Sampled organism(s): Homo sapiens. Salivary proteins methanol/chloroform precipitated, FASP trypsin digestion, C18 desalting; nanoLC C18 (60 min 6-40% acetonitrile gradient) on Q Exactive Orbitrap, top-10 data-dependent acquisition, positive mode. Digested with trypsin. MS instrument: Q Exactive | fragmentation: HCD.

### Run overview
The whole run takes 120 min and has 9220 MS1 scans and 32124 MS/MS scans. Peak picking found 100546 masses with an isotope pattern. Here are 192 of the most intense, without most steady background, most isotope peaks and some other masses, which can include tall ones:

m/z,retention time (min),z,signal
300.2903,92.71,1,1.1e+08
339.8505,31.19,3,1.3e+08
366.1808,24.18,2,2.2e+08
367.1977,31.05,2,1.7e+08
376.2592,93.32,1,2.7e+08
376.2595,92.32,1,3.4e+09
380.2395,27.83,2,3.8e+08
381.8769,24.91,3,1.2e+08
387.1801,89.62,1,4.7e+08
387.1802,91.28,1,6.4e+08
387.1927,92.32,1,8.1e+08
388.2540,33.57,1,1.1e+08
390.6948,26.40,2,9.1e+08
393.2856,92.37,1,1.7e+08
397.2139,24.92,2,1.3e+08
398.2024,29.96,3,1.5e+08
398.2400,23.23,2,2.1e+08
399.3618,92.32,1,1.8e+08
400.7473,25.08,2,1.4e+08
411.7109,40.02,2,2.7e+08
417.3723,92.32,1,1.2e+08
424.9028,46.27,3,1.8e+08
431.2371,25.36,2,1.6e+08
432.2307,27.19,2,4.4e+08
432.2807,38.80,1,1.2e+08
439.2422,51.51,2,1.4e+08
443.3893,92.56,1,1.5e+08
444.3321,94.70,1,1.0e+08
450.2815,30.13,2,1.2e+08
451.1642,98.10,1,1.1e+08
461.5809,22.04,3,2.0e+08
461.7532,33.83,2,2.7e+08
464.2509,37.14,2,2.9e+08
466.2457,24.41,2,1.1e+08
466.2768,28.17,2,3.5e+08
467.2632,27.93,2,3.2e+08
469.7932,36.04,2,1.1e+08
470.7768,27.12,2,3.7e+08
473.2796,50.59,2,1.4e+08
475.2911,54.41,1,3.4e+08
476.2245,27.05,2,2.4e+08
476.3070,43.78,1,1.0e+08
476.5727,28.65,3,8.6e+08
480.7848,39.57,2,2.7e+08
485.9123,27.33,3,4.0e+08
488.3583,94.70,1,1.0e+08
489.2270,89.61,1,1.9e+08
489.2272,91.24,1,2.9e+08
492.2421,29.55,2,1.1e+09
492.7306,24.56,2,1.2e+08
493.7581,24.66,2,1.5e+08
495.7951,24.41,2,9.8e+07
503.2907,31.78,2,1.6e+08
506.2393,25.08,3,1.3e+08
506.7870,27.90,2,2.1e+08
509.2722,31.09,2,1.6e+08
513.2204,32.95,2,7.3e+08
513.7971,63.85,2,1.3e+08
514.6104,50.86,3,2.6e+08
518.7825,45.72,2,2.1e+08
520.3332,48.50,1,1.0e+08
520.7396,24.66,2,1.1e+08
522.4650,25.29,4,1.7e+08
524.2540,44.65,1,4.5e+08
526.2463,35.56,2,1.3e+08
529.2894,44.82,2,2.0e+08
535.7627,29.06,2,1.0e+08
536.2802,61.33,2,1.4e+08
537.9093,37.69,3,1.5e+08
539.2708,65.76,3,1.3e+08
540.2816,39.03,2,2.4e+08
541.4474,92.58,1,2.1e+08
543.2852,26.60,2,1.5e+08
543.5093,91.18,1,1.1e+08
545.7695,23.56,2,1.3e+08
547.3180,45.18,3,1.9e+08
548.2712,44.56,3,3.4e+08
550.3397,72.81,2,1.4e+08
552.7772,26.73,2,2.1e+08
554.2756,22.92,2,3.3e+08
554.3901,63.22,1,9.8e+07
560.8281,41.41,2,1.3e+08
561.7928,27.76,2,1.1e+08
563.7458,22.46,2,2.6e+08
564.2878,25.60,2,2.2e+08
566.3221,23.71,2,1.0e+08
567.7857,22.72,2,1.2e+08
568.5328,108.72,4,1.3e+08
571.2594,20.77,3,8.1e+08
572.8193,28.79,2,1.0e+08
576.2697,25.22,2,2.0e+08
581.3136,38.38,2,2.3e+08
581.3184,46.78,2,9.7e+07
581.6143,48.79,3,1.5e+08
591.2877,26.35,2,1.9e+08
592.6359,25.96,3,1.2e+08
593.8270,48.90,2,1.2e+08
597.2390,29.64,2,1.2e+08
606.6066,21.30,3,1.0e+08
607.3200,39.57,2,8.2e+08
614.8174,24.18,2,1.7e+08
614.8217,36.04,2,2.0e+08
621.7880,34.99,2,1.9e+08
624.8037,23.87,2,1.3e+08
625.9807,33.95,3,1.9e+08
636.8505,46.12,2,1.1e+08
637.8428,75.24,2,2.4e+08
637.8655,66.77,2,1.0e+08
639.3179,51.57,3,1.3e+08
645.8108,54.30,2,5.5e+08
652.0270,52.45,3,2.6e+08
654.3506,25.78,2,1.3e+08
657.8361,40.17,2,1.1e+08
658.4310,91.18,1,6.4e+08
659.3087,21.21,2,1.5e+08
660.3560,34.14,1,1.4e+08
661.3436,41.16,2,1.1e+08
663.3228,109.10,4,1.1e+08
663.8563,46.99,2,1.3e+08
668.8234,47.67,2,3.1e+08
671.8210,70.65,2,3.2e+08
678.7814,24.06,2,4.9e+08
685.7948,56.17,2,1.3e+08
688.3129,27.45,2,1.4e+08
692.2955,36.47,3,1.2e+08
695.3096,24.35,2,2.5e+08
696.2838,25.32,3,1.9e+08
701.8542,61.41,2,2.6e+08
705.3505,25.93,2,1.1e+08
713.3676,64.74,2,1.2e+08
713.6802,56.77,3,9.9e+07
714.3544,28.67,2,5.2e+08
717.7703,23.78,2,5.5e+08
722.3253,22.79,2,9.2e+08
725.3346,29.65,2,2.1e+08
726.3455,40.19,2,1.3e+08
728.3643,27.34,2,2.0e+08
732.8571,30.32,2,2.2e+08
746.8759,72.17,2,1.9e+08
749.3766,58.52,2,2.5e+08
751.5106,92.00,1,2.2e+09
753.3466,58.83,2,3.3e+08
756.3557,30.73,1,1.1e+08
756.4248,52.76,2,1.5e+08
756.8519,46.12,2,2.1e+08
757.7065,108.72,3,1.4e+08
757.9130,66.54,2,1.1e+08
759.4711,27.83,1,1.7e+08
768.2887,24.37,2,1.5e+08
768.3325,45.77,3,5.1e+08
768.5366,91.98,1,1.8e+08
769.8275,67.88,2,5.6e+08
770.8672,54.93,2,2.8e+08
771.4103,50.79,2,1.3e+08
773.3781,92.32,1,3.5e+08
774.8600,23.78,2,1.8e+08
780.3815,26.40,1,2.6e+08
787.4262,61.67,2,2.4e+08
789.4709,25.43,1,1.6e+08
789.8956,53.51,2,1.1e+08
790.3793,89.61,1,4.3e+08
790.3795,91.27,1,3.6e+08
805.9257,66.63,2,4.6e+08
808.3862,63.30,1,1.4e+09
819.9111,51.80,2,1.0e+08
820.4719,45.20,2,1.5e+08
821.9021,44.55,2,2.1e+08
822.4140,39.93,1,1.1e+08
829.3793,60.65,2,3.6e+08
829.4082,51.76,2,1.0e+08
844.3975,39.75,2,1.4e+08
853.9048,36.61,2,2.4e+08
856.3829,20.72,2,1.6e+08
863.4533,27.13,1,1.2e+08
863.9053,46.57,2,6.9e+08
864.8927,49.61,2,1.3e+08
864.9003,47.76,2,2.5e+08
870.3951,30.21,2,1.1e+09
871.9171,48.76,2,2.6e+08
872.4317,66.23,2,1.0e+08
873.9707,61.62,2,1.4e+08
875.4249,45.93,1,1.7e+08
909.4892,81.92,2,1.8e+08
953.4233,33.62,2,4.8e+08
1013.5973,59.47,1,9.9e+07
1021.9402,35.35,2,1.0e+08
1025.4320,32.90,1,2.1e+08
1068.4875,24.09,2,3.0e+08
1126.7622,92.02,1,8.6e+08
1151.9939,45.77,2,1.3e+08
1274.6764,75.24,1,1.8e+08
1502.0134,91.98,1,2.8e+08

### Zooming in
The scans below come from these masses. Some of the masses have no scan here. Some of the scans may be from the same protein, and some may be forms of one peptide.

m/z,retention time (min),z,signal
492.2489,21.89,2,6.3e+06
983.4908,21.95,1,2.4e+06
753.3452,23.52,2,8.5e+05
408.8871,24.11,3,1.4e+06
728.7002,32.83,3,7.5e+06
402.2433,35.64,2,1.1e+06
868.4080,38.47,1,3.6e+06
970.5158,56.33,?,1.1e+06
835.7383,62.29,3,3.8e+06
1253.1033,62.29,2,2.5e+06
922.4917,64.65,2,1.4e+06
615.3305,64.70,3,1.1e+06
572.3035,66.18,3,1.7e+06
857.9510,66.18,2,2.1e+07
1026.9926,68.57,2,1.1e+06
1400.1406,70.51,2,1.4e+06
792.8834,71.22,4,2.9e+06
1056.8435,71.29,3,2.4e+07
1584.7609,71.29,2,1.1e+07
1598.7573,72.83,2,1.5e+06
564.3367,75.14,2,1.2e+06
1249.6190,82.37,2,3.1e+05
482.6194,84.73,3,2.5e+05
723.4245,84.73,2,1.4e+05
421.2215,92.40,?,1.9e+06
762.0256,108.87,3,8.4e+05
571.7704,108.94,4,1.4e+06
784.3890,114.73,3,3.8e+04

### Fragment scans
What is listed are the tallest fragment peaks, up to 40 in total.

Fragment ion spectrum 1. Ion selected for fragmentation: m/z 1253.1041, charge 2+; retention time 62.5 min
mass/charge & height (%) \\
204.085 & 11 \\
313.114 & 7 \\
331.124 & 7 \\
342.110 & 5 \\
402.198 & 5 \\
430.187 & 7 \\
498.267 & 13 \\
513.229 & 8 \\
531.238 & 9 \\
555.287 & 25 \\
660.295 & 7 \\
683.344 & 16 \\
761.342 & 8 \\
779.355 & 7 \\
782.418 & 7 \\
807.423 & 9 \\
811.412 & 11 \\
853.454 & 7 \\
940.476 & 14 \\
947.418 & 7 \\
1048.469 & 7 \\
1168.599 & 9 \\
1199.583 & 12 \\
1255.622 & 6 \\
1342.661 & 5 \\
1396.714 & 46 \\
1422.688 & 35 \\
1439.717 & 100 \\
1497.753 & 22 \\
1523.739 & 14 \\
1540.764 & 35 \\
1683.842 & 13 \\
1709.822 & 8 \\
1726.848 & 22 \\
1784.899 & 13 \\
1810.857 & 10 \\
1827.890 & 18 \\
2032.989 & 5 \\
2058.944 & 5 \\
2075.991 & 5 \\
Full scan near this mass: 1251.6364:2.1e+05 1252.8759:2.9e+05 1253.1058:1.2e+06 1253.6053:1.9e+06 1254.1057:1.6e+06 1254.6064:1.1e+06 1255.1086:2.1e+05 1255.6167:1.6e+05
Shortlist: {"DASGVTFTWTPSSGK(carb)SAVQGPPER": 0.90}
From: Immunoglobulin heavy constant alpha 1 (IGHA1, P01876)
Fragment assignments:
b4-H2O	313.11
b4	331.12
a5	402.20
b5	430.19
y4	498.27
b6-H2O	513.23
b6	531.24
y5	555.29
b7-H2O	660.30
y6	683.34
b8-H2O	761.34
b8	779.36
y7	782.42
y8	853.45
y9	940.48
b9-H2O	947.42
b10-H2O	1048.47
y11	1168.60
y12	1255.62
y13	1342.66
y14-NH3	1422.69
y14	1439.72
y15-NH3	1523.74
y15	1540.76
y16-NH3	1709.82
y16	1726.85
y17-NH3	1810.86
y17	1827.89
y19	2075.99

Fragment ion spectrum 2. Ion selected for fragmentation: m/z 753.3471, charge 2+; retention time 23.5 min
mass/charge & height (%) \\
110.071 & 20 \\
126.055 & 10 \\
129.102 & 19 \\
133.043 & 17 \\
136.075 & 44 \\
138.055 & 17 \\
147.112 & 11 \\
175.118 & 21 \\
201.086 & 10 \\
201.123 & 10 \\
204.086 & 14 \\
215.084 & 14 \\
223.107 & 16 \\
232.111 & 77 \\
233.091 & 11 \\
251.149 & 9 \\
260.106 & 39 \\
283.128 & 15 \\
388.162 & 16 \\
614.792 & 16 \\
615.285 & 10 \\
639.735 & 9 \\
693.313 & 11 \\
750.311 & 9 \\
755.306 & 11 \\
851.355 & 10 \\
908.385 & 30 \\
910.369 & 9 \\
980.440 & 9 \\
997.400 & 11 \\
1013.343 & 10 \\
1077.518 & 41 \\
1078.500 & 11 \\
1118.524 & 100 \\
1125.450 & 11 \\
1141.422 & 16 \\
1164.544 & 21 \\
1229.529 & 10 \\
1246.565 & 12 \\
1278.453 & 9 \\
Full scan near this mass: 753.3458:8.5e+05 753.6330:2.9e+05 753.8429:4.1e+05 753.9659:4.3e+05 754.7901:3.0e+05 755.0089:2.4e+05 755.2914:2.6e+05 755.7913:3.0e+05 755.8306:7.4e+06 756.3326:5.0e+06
Shortlist: {"C(cam)VQPLGTC(cam)SSGSPR": 0.85}
From: CD177 antigen (CD177, Q8N6Q3)
Fragment assignments:
a1	133.04
y1	175.12
a2	232.11
b2	260.11
b3	388.16
y12-H2O 2+	614.79
y12-NH3 2+	615.29
y7	750.31
y8	851.36
y9	908.39
y11	1118.52
y12-NH3	1229.53
y12	1246.57

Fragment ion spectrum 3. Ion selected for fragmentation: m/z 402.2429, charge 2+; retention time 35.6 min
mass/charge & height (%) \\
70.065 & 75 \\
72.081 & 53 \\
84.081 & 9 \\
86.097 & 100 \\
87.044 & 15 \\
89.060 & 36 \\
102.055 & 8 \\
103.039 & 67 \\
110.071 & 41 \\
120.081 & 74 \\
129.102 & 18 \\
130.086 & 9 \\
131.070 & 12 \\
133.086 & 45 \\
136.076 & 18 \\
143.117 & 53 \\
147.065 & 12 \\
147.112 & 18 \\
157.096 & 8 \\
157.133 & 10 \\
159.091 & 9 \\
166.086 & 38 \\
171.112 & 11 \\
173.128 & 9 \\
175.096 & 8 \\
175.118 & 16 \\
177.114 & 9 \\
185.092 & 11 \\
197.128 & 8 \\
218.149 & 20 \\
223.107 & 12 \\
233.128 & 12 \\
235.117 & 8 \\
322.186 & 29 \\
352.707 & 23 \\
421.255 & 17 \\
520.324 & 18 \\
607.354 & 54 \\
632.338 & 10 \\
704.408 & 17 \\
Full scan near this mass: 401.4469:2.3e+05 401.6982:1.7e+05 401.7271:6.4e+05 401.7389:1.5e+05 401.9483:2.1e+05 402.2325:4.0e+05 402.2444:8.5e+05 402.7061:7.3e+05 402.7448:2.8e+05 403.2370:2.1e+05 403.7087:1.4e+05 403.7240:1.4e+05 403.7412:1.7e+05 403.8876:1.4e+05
Shortlist: {"SPVVVFR": 0.80}
From: Pyridoxal-dependent decarboxylase domain-containing protein 1 (PDXDC1, Q6P996) (or a close relative), if the peptide is right
Fragment assignments:
P immonium	70.07
V immonium	72.08
F immonium	120.08
a2	157.10
y1	175.12
b2	185.09
y2	322.19
y3	421.26
y4	520.32

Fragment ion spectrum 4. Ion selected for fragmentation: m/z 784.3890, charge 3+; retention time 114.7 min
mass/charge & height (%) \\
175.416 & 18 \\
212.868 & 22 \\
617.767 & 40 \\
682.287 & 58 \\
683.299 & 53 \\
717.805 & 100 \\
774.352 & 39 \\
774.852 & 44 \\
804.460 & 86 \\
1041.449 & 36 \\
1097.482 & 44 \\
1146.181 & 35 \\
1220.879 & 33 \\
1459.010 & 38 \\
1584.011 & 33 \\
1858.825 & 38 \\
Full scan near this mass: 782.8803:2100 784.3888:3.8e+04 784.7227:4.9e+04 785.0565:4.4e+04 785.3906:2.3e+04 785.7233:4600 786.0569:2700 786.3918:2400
Shortlist: {"KGETFSC(cam)MVGHEALPLAFTQK": 0.80}
From: Immunoglobulin alpha-2 heavy chain (P0DOX2) (or a close relative), if the peptide is right
Fragment assignments:
b11 2+	617.77
b12 2+	682.29
b13 2+	717.81
b14 2+	774.35
b14 2+ isotope	774.85
y7	804.46
b10	1097.48

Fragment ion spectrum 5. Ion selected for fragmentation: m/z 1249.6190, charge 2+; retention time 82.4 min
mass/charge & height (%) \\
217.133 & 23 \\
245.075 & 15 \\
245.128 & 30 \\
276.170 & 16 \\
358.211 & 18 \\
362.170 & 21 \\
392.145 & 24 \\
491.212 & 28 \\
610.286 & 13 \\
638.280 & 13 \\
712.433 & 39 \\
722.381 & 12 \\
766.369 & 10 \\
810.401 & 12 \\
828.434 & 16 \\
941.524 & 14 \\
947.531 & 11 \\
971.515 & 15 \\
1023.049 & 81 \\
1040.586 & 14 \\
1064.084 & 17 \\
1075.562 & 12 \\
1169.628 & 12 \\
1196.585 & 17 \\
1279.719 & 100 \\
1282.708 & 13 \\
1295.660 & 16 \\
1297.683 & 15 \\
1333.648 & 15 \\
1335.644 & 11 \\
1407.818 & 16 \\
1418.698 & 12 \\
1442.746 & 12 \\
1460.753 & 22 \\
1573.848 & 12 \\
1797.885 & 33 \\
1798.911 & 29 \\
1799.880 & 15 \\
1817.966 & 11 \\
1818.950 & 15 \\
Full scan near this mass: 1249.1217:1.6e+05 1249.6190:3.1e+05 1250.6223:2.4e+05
Shortlist: {"SDEQLKSGTASVVC(cam)LLNNFYPR": 0.60}
From: Immunoglobulin kappa light chain (P0DOX7) (or a close relative), if the peptide is right
Fragment assignments:
y6	810.40
y19-NH3 2+	1075.56
y9	1196.59
y10	1295.66
y16	1797.89

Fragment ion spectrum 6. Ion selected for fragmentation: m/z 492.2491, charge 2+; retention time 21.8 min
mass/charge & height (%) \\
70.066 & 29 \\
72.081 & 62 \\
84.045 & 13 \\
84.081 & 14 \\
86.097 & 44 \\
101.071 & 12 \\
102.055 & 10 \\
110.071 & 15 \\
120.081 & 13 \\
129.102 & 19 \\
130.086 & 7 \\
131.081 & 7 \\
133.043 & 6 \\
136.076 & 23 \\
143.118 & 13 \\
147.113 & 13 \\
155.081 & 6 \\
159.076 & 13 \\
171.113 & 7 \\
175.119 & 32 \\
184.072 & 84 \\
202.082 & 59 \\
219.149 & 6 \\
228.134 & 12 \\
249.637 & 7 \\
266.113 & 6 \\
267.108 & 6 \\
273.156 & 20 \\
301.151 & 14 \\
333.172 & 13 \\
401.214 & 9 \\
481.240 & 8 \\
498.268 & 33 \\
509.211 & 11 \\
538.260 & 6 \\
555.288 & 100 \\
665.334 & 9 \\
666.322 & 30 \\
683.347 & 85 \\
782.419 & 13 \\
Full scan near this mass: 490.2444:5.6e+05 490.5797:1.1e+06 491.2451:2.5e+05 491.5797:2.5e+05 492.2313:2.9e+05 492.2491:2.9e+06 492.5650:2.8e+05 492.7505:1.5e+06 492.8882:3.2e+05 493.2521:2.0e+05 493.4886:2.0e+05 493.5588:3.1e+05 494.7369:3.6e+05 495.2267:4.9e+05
Against scan 1, the neutral mass is about 1521.71 Da lighter. Shared peaks include that scan's y4, y5, y6 and y7.
Shortlist: {"(carb)-SAVQGPPER": 0.90}
From: Immunoglobulin heavy constant alpha 1 (IGHA1, P01876) (or a close relative)
Fragment assignments:
P immonium	70.07
V immonium	72.08
E-H2O immonium	84.05
Q immonium	101.07
E immonium	102.06
internal AV-CO	143.12
internal GP	155.08
internal AV	171.11
y1	175.12
b2-H2O	184.07
b2	202.08
internal VQ	228.13
y4 2+	249.64
a3	273.16
b3	301.15
y6-H2O 2+	333.17
y3	401.21
y4-NH3	481.24
y4	498.27
y5-NH3	538.26
y5	555.29
y6-H2O	665.33
y6-NH3	666.32
y6	683.35
y7	782.42

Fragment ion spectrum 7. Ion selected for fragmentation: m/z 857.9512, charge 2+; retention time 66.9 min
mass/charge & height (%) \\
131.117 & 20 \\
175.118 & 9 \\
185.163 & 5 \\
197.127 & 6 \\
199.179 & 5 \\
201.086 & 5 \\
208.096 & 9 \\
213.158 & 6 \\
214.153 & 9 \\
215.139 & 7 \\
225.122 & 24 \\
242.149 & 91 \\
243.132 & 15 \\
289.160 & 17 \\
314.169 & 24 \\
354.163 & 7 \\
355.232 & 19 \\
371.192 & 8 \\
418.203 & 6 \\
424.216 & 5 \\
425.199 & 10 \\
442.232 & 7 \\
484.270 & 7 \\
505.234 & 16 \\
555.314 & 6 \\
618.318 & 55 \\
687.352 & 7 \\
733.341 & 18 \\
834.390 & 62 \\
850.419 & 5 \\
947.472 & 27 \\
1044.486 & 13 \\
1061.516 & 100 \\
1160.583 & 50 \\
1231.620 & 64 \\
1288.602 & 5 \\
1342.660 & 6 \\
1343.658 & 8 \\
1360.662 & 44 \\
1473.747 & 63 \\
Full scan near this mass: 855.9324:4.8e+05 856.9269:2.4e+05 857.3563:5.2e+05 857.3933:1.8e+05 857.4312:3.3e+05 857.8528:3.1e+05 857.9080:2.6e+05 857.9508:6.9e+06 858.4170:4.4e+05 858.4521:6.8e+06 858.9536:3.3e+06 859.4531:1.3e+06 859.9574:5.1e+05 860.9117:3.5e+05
Shortlist: {"LQLEAVNITDLSENR": 0.99}
From: Interleukin-1 receptor antagonist protein (IL1RN, P18510)
Fragment assignments:
y1	175.12
internal IT-H2O	197.13
internal EA	201.09
a2	214.15
internal IT	215.14
b2-NH3	225.12
b2	242.15
internal LE	243.13
y2	289.16
internal LEA	314.17
b3	355.23
internal QLE	371.19
y3	418.20
b4	484.27
y4	505.23
b5	555.31
y5	618.32
y6	733.34
y7	834.39
y8	947.47
y9-NH3	1044.49
y9	1061.52
y10	1160.58
y11	1231.62
y12-H2O	1342.66
y12-H2O isotope	1343.66
y12	1360.66
y13	1473.75

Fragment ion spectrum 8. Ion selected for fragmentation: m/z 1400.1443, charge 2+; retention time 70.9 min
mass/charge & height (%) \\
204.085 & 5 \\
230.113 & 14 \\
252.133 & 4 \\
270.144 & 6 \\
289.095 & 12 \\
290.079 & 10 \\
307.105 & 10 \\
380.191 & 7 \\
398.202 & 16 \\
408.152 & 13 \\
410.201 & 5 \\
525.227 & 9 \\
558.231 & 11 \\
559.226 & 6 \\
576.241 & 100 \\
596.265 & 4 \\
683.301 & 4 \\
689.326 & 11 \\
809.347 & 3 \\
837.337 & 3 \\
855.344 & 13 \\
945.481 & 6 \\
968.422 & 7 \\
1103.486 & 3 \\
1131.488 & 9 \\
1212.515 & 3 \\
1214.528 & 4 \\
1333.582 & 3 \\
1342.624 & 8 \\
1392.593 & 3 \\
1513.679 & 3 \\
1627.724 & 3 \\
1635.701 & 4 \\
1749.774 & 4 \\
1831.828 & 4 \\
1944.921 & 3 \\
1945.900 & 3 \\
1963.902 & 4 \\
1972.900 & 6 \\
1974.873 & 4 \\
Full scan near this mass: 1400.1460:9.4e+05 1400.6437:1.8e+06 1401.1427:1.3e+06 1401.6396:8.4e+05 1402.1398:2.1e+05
Shortlist: {"NFPPSQDASGDLYTTSSQLTLPATQC(cam)": 0.60}
From: Immunoglobulin heavy constant alpha 1 (IGHA1, P01876) (or a close relative), if the peptide is right
Fragment assignments:
internal TQ	230.11
internal PAT-H2O	252.13
internal PAT	270.14
y2-H2O	289.10
y2-NH3	290.08
y2	307.11
internal PATQ	398.20
y3	408.15
internal PPSQ	410.20
internal PPSQD	525.23
y5-H2O	558.23
y5	576.24
internal PPSQDA	596.27
y6	689.33
b12-NH3	1212.52
b13	1392.59

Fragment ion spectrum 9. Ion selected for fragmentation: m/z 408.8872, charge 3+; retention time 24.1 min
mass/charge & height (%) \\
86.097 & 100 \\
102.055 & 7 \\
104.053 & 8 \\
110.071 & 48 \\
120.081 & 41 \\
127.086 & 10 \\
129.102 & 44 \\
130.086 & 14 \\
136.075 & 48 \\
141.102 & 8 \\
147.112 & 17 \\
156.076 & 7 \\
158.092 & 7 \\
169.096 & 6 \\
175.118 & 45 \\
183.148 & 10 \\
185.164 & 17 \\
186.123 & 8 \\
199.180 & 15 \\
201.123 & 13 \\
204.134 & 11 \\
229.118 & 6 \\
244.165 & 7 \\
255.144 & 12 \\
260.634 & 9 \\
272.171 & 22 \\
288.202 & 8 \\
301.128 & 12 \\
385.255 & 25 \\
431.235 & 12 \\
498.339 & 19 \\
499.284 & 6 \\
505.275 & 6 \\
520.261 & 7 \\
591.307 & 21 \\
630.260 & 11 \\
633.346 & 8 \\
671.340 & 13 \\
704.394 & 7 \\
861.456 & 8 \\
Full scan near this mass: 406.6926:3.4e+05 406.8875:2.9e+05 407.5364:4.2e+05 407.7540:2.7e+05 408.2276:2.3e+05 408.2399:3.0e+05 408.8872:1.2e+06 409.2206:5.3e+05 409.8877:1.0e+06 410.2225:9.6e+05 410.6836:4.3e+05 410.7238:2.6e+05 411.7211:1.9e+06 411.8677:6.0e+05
Shortlist: {"YHQGSGPILPR": 0.99}
From: Kallikrein-10 (KLK10, O43240)
Fragment assignments:
L/I immonium	86.10
H immonium	110.07
Y immonium	136.08
y1-NH3	158.09
y1	175.12
y2-NH3	255.14
y2	272.17
b2	301.13
y3	385.26
y4	498.34
b6	630.26

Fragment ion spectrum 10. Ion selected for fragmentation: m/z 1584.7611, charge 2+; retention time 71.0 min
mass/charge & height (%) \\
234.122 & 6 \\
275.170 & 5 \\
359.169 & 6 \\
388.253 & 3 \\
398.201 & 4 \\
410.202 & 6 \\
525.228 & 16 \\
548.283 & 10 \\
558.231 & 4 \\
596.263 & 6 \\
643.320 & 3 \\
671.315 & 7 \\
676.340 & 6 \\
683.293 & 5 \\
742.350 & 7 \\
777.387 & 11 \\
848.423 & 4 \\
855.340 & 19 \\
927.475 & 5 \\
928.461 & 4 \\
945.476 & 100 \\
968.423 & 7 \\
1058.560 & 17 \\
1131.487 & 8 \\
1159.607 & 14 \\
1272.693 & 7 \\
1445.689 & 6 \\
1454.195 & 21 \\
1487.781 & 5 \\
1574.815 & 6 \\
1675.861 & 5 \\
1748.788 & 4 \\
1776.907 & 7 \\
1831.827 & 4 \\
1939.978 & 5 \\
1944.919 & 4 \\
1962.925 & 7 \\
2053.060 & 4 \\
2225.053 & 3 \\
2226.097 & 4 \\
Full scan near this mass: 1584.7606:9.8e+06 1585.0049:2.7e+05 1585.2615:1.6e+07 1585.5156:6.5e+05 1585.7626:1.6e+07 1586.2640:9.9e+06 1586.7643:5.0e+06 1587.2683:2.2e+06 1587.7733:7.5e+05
Shortlist: {"NFPPSQDASGDLYTTSSQLTLPATQC(cam)LAGK": 0.98}
From: Immunoglobulin heavy constant alpha 1 (IGHA1, P01876)
Fragment assignments:
a2	234.12
y3	275.17
b3	359.17
y4	388.25
internal PATQ	398.20
internal PPSQ	410.20
internal PPSQD	525.23
y5	548.28
internal PATQC(cam)	558.23
internal PPSQDA	596.26
a6	643.32
b6	671.32
y6	676.34
y7	777.39
y8	848.42
y9-H2O	927.48
y9	945.48
y10	1058.56
y11	1159.61
y12	1272.69
y28-NH3 2+	1445.69
y28 2+	1454.20
y14	1487.78
y15	1574.82
y16	1675.86
y17	1776.91
y18	1939.98
y19	2053.06

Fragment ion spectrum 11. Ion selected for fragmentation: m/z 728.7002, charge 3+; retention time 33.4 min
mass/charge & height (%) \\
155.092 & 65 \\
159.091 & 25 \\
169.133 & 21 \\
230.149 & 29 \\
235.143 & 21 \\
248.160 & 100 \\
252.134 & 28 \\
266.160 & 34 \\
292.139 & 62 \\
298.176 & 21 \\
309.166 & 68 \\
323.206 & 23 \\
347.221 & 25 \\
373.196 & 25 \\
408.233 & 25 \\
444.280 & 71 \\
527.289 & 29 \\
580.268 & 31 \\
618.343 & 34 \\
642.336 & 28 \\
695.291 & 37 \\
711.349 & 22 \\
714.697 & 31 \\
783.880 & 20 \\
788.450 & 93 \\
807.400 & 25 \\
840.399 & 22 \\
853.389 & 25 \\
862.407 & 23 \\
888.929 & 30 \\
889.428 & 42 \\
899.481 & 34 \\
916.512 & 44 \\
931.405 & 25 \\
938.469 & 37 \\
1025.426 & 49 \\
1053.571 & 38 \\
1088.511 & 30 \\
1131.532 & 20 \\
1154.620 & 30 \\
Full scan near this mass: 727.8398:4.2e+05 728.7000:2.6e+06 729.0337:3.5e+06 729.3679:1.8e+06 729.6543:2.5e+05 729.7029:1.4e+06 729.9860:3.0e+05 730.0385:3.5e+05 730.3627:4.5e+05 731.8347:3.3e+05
Shortlist: {"HK(carb)VYAC(cam)EVTHQGLSSPVTK": 0.80, "(carb)-HKVYAC(cam)EVTHQGLSSPVTK": 0.10}
From: Immunoglobulin kappa light chain (P0DOX7) (or a close relative)
Fragment assignments for the leading candidate:
y2-H2O	230.15
y2	248.16
y5 2+	266.16
b2-NH3	292.14
internal PVT	298.18
b2	309.17
b3	408.23
y4	444.28
y10 2+	527.29
y6	618.34
b5	642.34
b13 2+	783.88
y8	788.45
y15 2+	807.40
b15-NH3 2+	862.41
y16 2+	888.93
y16 2+ isotope	889.43
y9-NH3	899.48
y9	916.51
b7	931.41
y17 2+	938.47
y10	1053.57
b9	1131.53
y11	1154.62

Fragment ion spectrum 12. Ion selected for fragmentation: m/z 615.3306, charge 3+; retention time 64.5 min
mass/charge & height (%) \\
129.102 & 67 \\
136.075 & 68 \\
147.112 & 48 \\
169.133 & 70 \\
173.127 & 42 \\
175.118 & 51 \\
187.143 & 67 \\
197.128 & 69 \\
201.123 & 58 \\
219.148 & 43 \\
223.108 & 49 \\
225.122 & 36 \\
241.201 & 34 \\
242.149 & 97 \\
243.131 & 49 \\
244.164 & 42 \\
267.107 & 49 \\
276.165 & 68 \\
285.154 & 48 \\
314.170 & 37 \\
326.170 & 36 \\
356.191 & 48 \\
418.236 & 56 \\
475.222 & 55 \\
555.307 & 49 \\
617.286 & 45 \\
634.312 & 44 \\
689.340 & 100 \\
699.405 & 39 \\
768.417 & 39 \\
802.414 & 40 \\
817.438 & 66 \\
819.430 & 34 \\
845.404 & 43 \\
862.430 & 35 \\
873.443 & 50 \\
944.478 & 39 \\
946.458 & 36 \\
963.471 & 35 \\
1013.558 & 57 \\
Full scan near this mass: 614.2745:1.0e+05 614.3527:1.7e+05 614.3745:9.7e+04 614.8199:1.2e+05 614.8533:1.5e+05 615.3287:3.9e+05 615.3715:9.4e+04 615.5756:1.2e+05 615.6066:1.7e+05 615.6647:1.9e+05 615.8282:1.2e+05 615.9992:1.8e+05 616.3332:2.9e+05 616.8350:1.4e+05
Relative to scan 7, this peptide measures about 129.08 Da heavier. Shared peaks include that scan's b2 and b5. Moved by the same mass: that scan's y2 to 418.24 (y3 here), y4 to 634.31 (y5 here), y6 to 862.43 (y7 here), y7 to 963.47 (y8 here).
Shortlist: {"LQLEAVNITDLSENR(cit)K": 0.98}
From: Interleukin-1 receptor antagonist protein (IL1RN, P18510)
Fragment assignments:
y1-H2O	129.10
y1	147.11
b2-NH3	225.12
b2	242.15
internal AVN	285.15
internal LEA	314.17
y3	418.24
b5	555.31
y5-NH3	617.29
y5	634.31
b7	768.42
y7-NH3	845.40
y7	862.43
y8-NH3	946.46
y8	963.47

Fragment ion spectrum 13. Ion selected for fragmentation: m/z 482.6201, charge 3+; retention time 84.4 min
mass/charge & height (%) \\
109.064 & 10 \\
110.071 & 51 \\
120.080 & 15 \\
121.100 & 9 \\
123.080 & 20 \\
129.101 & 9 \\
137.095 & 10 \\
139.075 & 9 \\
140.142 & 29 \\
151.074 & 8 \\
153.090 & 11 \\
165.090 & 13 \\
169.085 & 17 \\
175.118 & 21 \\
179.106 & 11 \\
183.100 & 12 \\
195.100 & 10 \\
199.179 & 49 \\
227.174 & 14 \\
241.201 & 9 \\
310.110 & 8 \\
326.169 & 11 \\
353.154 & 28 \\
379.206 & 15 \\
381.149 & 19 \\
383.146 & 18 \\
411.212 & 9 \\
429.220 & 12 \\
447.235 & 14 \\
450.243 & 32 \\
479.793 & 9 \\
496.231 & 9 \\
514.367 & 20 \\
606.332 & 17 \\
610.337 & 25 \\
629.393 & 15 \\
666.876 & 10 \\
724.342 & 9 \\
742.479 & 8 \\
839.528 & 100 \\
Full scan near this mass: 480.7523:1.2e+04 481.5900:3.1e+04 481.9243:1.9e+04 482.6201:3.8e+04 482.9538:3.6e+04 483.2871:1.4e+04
Shortlist: {"LLAGDHPIDLLLR": 0.99}
From: SPARC-like protein 1 (SPARCL1, Q14515)
Fragment assignments:
H immonium	110.07
y1	175.12
a2	199.18
b2	227.17
internal GDH	310.11
internal PID	326.17
internal AGDH	381.15
y8-H2O 2+	479.79
y4	514.37
y11 2+	610.34
y5	629.39
y12 2+	666.88
y6	742.48
y7	839.53

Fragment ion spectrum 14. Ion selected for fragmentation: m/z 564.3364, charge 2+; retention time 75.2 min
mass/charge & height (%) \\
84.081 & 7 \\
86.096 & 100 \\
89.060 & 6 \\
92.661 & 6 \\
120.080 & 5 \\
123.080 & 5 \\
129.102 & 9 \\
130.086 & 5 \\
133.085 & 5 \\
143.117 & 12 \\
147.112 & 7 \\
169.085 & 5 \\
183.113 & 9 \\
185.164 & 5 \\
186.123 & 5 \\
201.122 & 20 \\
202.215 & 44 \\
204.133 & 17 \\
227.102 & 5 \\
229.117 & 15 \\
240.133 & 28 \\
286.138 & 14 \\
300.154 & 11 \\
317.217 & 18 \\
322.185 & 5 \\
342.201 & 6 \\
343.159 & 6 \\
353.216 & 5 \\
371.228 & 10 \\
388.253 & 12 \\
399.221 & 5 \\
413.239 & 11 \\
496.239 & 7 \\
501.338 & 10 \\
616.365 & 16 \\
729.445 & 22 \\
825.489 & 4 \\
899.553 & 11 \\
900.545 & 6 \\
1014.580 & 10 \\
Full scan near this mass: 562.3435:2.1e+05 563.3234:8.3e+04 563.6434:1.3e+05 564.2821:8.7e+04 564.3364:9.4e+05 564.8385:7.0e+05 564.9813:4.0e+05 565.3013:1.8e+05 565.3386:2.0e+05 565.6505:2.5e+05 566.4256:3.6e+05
Shortlist: no confident match

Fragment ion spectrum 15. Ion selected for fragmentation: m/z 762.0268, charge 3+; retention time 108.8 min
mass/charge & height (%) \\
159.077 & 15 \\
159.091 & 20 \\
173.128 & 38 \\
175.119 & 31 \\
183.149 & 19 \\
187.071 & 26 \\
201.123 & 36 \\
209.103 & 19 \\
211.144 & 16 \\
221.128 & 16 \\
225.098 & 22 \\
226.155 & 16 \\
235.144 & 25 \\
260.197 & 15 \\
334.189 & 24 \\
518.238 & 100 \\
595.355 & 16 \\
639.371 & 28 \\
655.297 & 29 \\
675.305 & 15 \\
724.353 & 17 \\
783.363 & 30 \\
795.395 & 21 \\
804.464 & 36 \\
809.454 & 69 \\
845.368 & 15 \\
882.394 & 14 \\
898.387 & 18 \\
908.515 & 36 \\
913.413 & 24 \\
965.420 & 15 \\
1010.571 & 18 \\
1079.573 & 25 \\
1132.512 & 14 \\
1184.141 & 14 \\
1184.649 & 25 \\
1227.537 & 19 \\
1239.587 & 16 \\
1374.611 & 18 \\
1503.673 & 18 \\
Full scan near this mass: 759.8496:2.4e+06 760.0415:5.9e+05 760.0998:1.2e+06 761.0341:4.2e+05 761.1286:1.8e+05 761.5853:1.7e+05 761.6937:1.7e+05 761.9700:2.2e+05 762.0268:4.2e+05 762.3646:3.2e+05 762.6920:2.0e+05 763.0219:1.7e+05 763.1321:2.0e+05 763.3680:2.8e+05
Shortlist: {"VYPVHWQFSELDQHPMDR": 0.90}
From: SPARC-like protein 1 (SPARCL1, Q14515)
Fragment assignments:
W immonium	159.09
y1	175.12
a2	235.14
internal PVH	334.19
y4	518.24
y5	655.30
y6	783.36
internal PVHWQF	795.40
y7	898.39
y14 2+	913.41
y10	1227.54
y11	1374.61

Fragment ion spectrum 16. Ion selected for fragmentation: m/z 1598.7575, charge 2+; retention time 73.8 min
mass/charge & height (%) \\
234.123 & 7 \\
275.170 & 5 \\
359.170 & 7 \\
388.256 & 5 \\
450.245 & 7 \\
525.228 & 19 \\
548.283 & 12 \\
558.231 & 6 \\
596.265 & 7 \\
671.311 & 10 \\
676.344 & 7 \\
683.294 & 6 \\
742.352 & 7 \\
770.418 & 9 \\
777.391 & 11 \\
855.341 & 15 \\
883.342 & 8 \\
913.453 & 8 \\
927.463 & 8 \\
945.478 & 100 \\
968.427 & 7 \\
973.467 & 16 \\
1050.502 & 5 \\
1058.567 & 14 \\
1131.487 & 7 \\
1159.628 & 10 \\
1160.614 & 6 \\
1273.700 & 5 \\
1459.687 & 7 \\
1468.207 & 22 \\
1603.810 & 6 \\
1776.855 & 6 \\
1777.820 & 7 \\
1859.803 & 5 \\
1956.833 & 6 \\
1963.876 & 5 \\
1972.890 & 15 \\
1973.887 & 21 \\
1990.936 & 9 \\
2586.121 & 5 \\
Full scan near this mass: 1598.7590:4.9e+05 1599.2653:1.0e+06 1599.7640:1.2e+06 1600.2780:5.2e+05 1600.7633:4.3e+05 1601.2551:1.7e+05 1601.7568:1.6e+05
Shortlist: {"NFPPSQDASGDLYTTS(fo)SQLTLPATQC(cam)LAGK": 0.10, "NFPPSQDASGDLYTTSS(fo)QLTLPATQC(cam)LAGK": 0.10, "NFPPSQDAS(fo)GDLYTTSSQLTLPATQC(cam)LAGK": 0.10, "NFPPSQDASGDLYTT(fo)SSQLTLPATQC(cam)LAGK": 0.05}
From: Immunoglobulin heavy constant alpha 1 (IGHA1, P01876), if the peptide is right
Fragment assignments for the leading candidate:
a2	234.12
y3	275.17
b3	359.17
y4	388.26
internal PPSQD	525.23
y5	548.28
internal PATQC(cam)	558.23
internal PPSQDA	596.27
b6	671.31
y6	676.34
y7	777.39
y9-H2O	927.46
y9	945.48
y10	1058.57
y11	1159.63
y28-NH3 2+	1459.69
y28 2+	1468.21

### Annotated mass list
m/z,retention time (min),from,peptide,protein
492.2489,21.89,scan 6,(carb)-SAVQGPPER,IGHA1 (or a close relative)
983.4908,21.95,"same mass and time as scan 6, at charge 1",(carb)-SAVQGPPER,IGHA1 (or a close relative)
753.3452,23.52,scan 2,C(cam)VQPLGTC(cam)SSGSPR,CD177
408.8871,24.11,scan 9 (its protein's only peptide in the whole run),YHQGSGPILPR,KLK10 (rests on one peptide)
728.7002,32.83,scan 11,HK(carb)VYAC(cam)EVTHQGLSSPVTK (site uncertain),Immunoglobulin kappa light chain (P0DOX7) (or a close relative)
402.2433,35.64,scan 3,SPVVVFR (uncertain),"PDXDC1 (or a close relative), if the peptide is right"
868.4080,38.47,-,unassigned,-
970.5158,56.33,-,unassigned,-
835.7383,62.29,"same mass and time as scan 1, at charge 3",DASGVTFTWTPSSGK(carb)SAVQGPPER,IGHA1
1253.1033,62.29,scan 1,DASGVTFTWTPSSGK(carb)SAVQGPPER,IGHA1
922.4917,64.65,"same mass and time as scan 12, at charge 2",LQLEAVNITDLSENR(cit)K,IL1RN
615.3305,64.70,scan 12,LQLEAVNITDLSENR(cit)K,IL1RN
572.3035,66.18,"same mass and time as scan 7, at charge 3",LQLEAVNITDLSENR,IL1RN
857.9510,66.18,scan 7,LQLEAVNITDLSENR,IL1RN
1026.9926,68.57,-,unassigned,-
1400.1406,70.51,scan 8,NFPPSQDASGDLYTTSSQLTLPATQC(cam) (uncertain),"IGHA1 (or a close relative), if the peptide is right"
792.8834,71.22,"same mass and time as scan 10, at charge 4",NFPPSQDASGDLYTTSSQLTLPATQC(cam)LAGK,IGHA1
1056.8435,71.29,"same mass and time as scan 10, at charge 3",NFPPSQDASGDLYTTSSQLTLPATQC(cam)LAGK,IGHA1
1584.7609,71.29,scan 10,NFPPSQDASGDLYTTSSQLTLPATQC(cam)LAGK,IGHA1
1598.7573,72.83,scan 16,NFPPSQDASGDLYTTS(fo)SQLTLPATQC(cam)LAGK (only a guess),"IGHA1, if the peptide is right"
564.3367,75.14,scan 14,unassigned,-
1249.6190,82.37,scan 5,SDEQLKSGTASVVC(cam)LLNNFYPR (uncertain),"Immunoglobulin kappa light chain (P0DOX7) (or a close relative), if the peptide is right"
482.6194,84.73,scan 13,LLAGDHPIDLLLR,SPARCL1
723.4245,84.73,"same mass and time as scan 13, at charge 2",LLAGDHPIDLLLR,SPARCL1
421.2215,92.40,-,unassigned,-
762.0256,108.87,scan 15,VYPVHWQFSELDQHPMDR,SPARCL1
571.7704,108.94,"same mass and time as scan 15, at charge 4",VYPVHWQFSELDQHPMDR,SPARCL1
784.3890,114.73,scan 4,KGETFSC(cam)MVGHEALPLAFTQK (uncertain),"Immunoglobulin alpha-2 heavy chain (P0DOX2) (or a close relative), if the peptide is right"

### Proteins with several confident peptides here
- Scans 1, 6 and 10: 3 peptides of Immunoglobulin heavy constant alpha 1 (IGHA1, P01876). These scans cover residues 52-81 and 154-177 of its 398 residues. 1 of the peptides could also come from a close relative. Scans 8 and 16 may belong here too.
- Scans 7 and 12: 2 peptides of Interleukin-1 receptor antagonist protein (IL1RN, P18510). These scans cover residues 103-118 of its 177 residues.
- Scans 13 and 15: 2 peptides of SPARC-like protein 1 (SPARCL1, Q14515). These scans cover residues 567-579 and 589-606 of its 664 residues.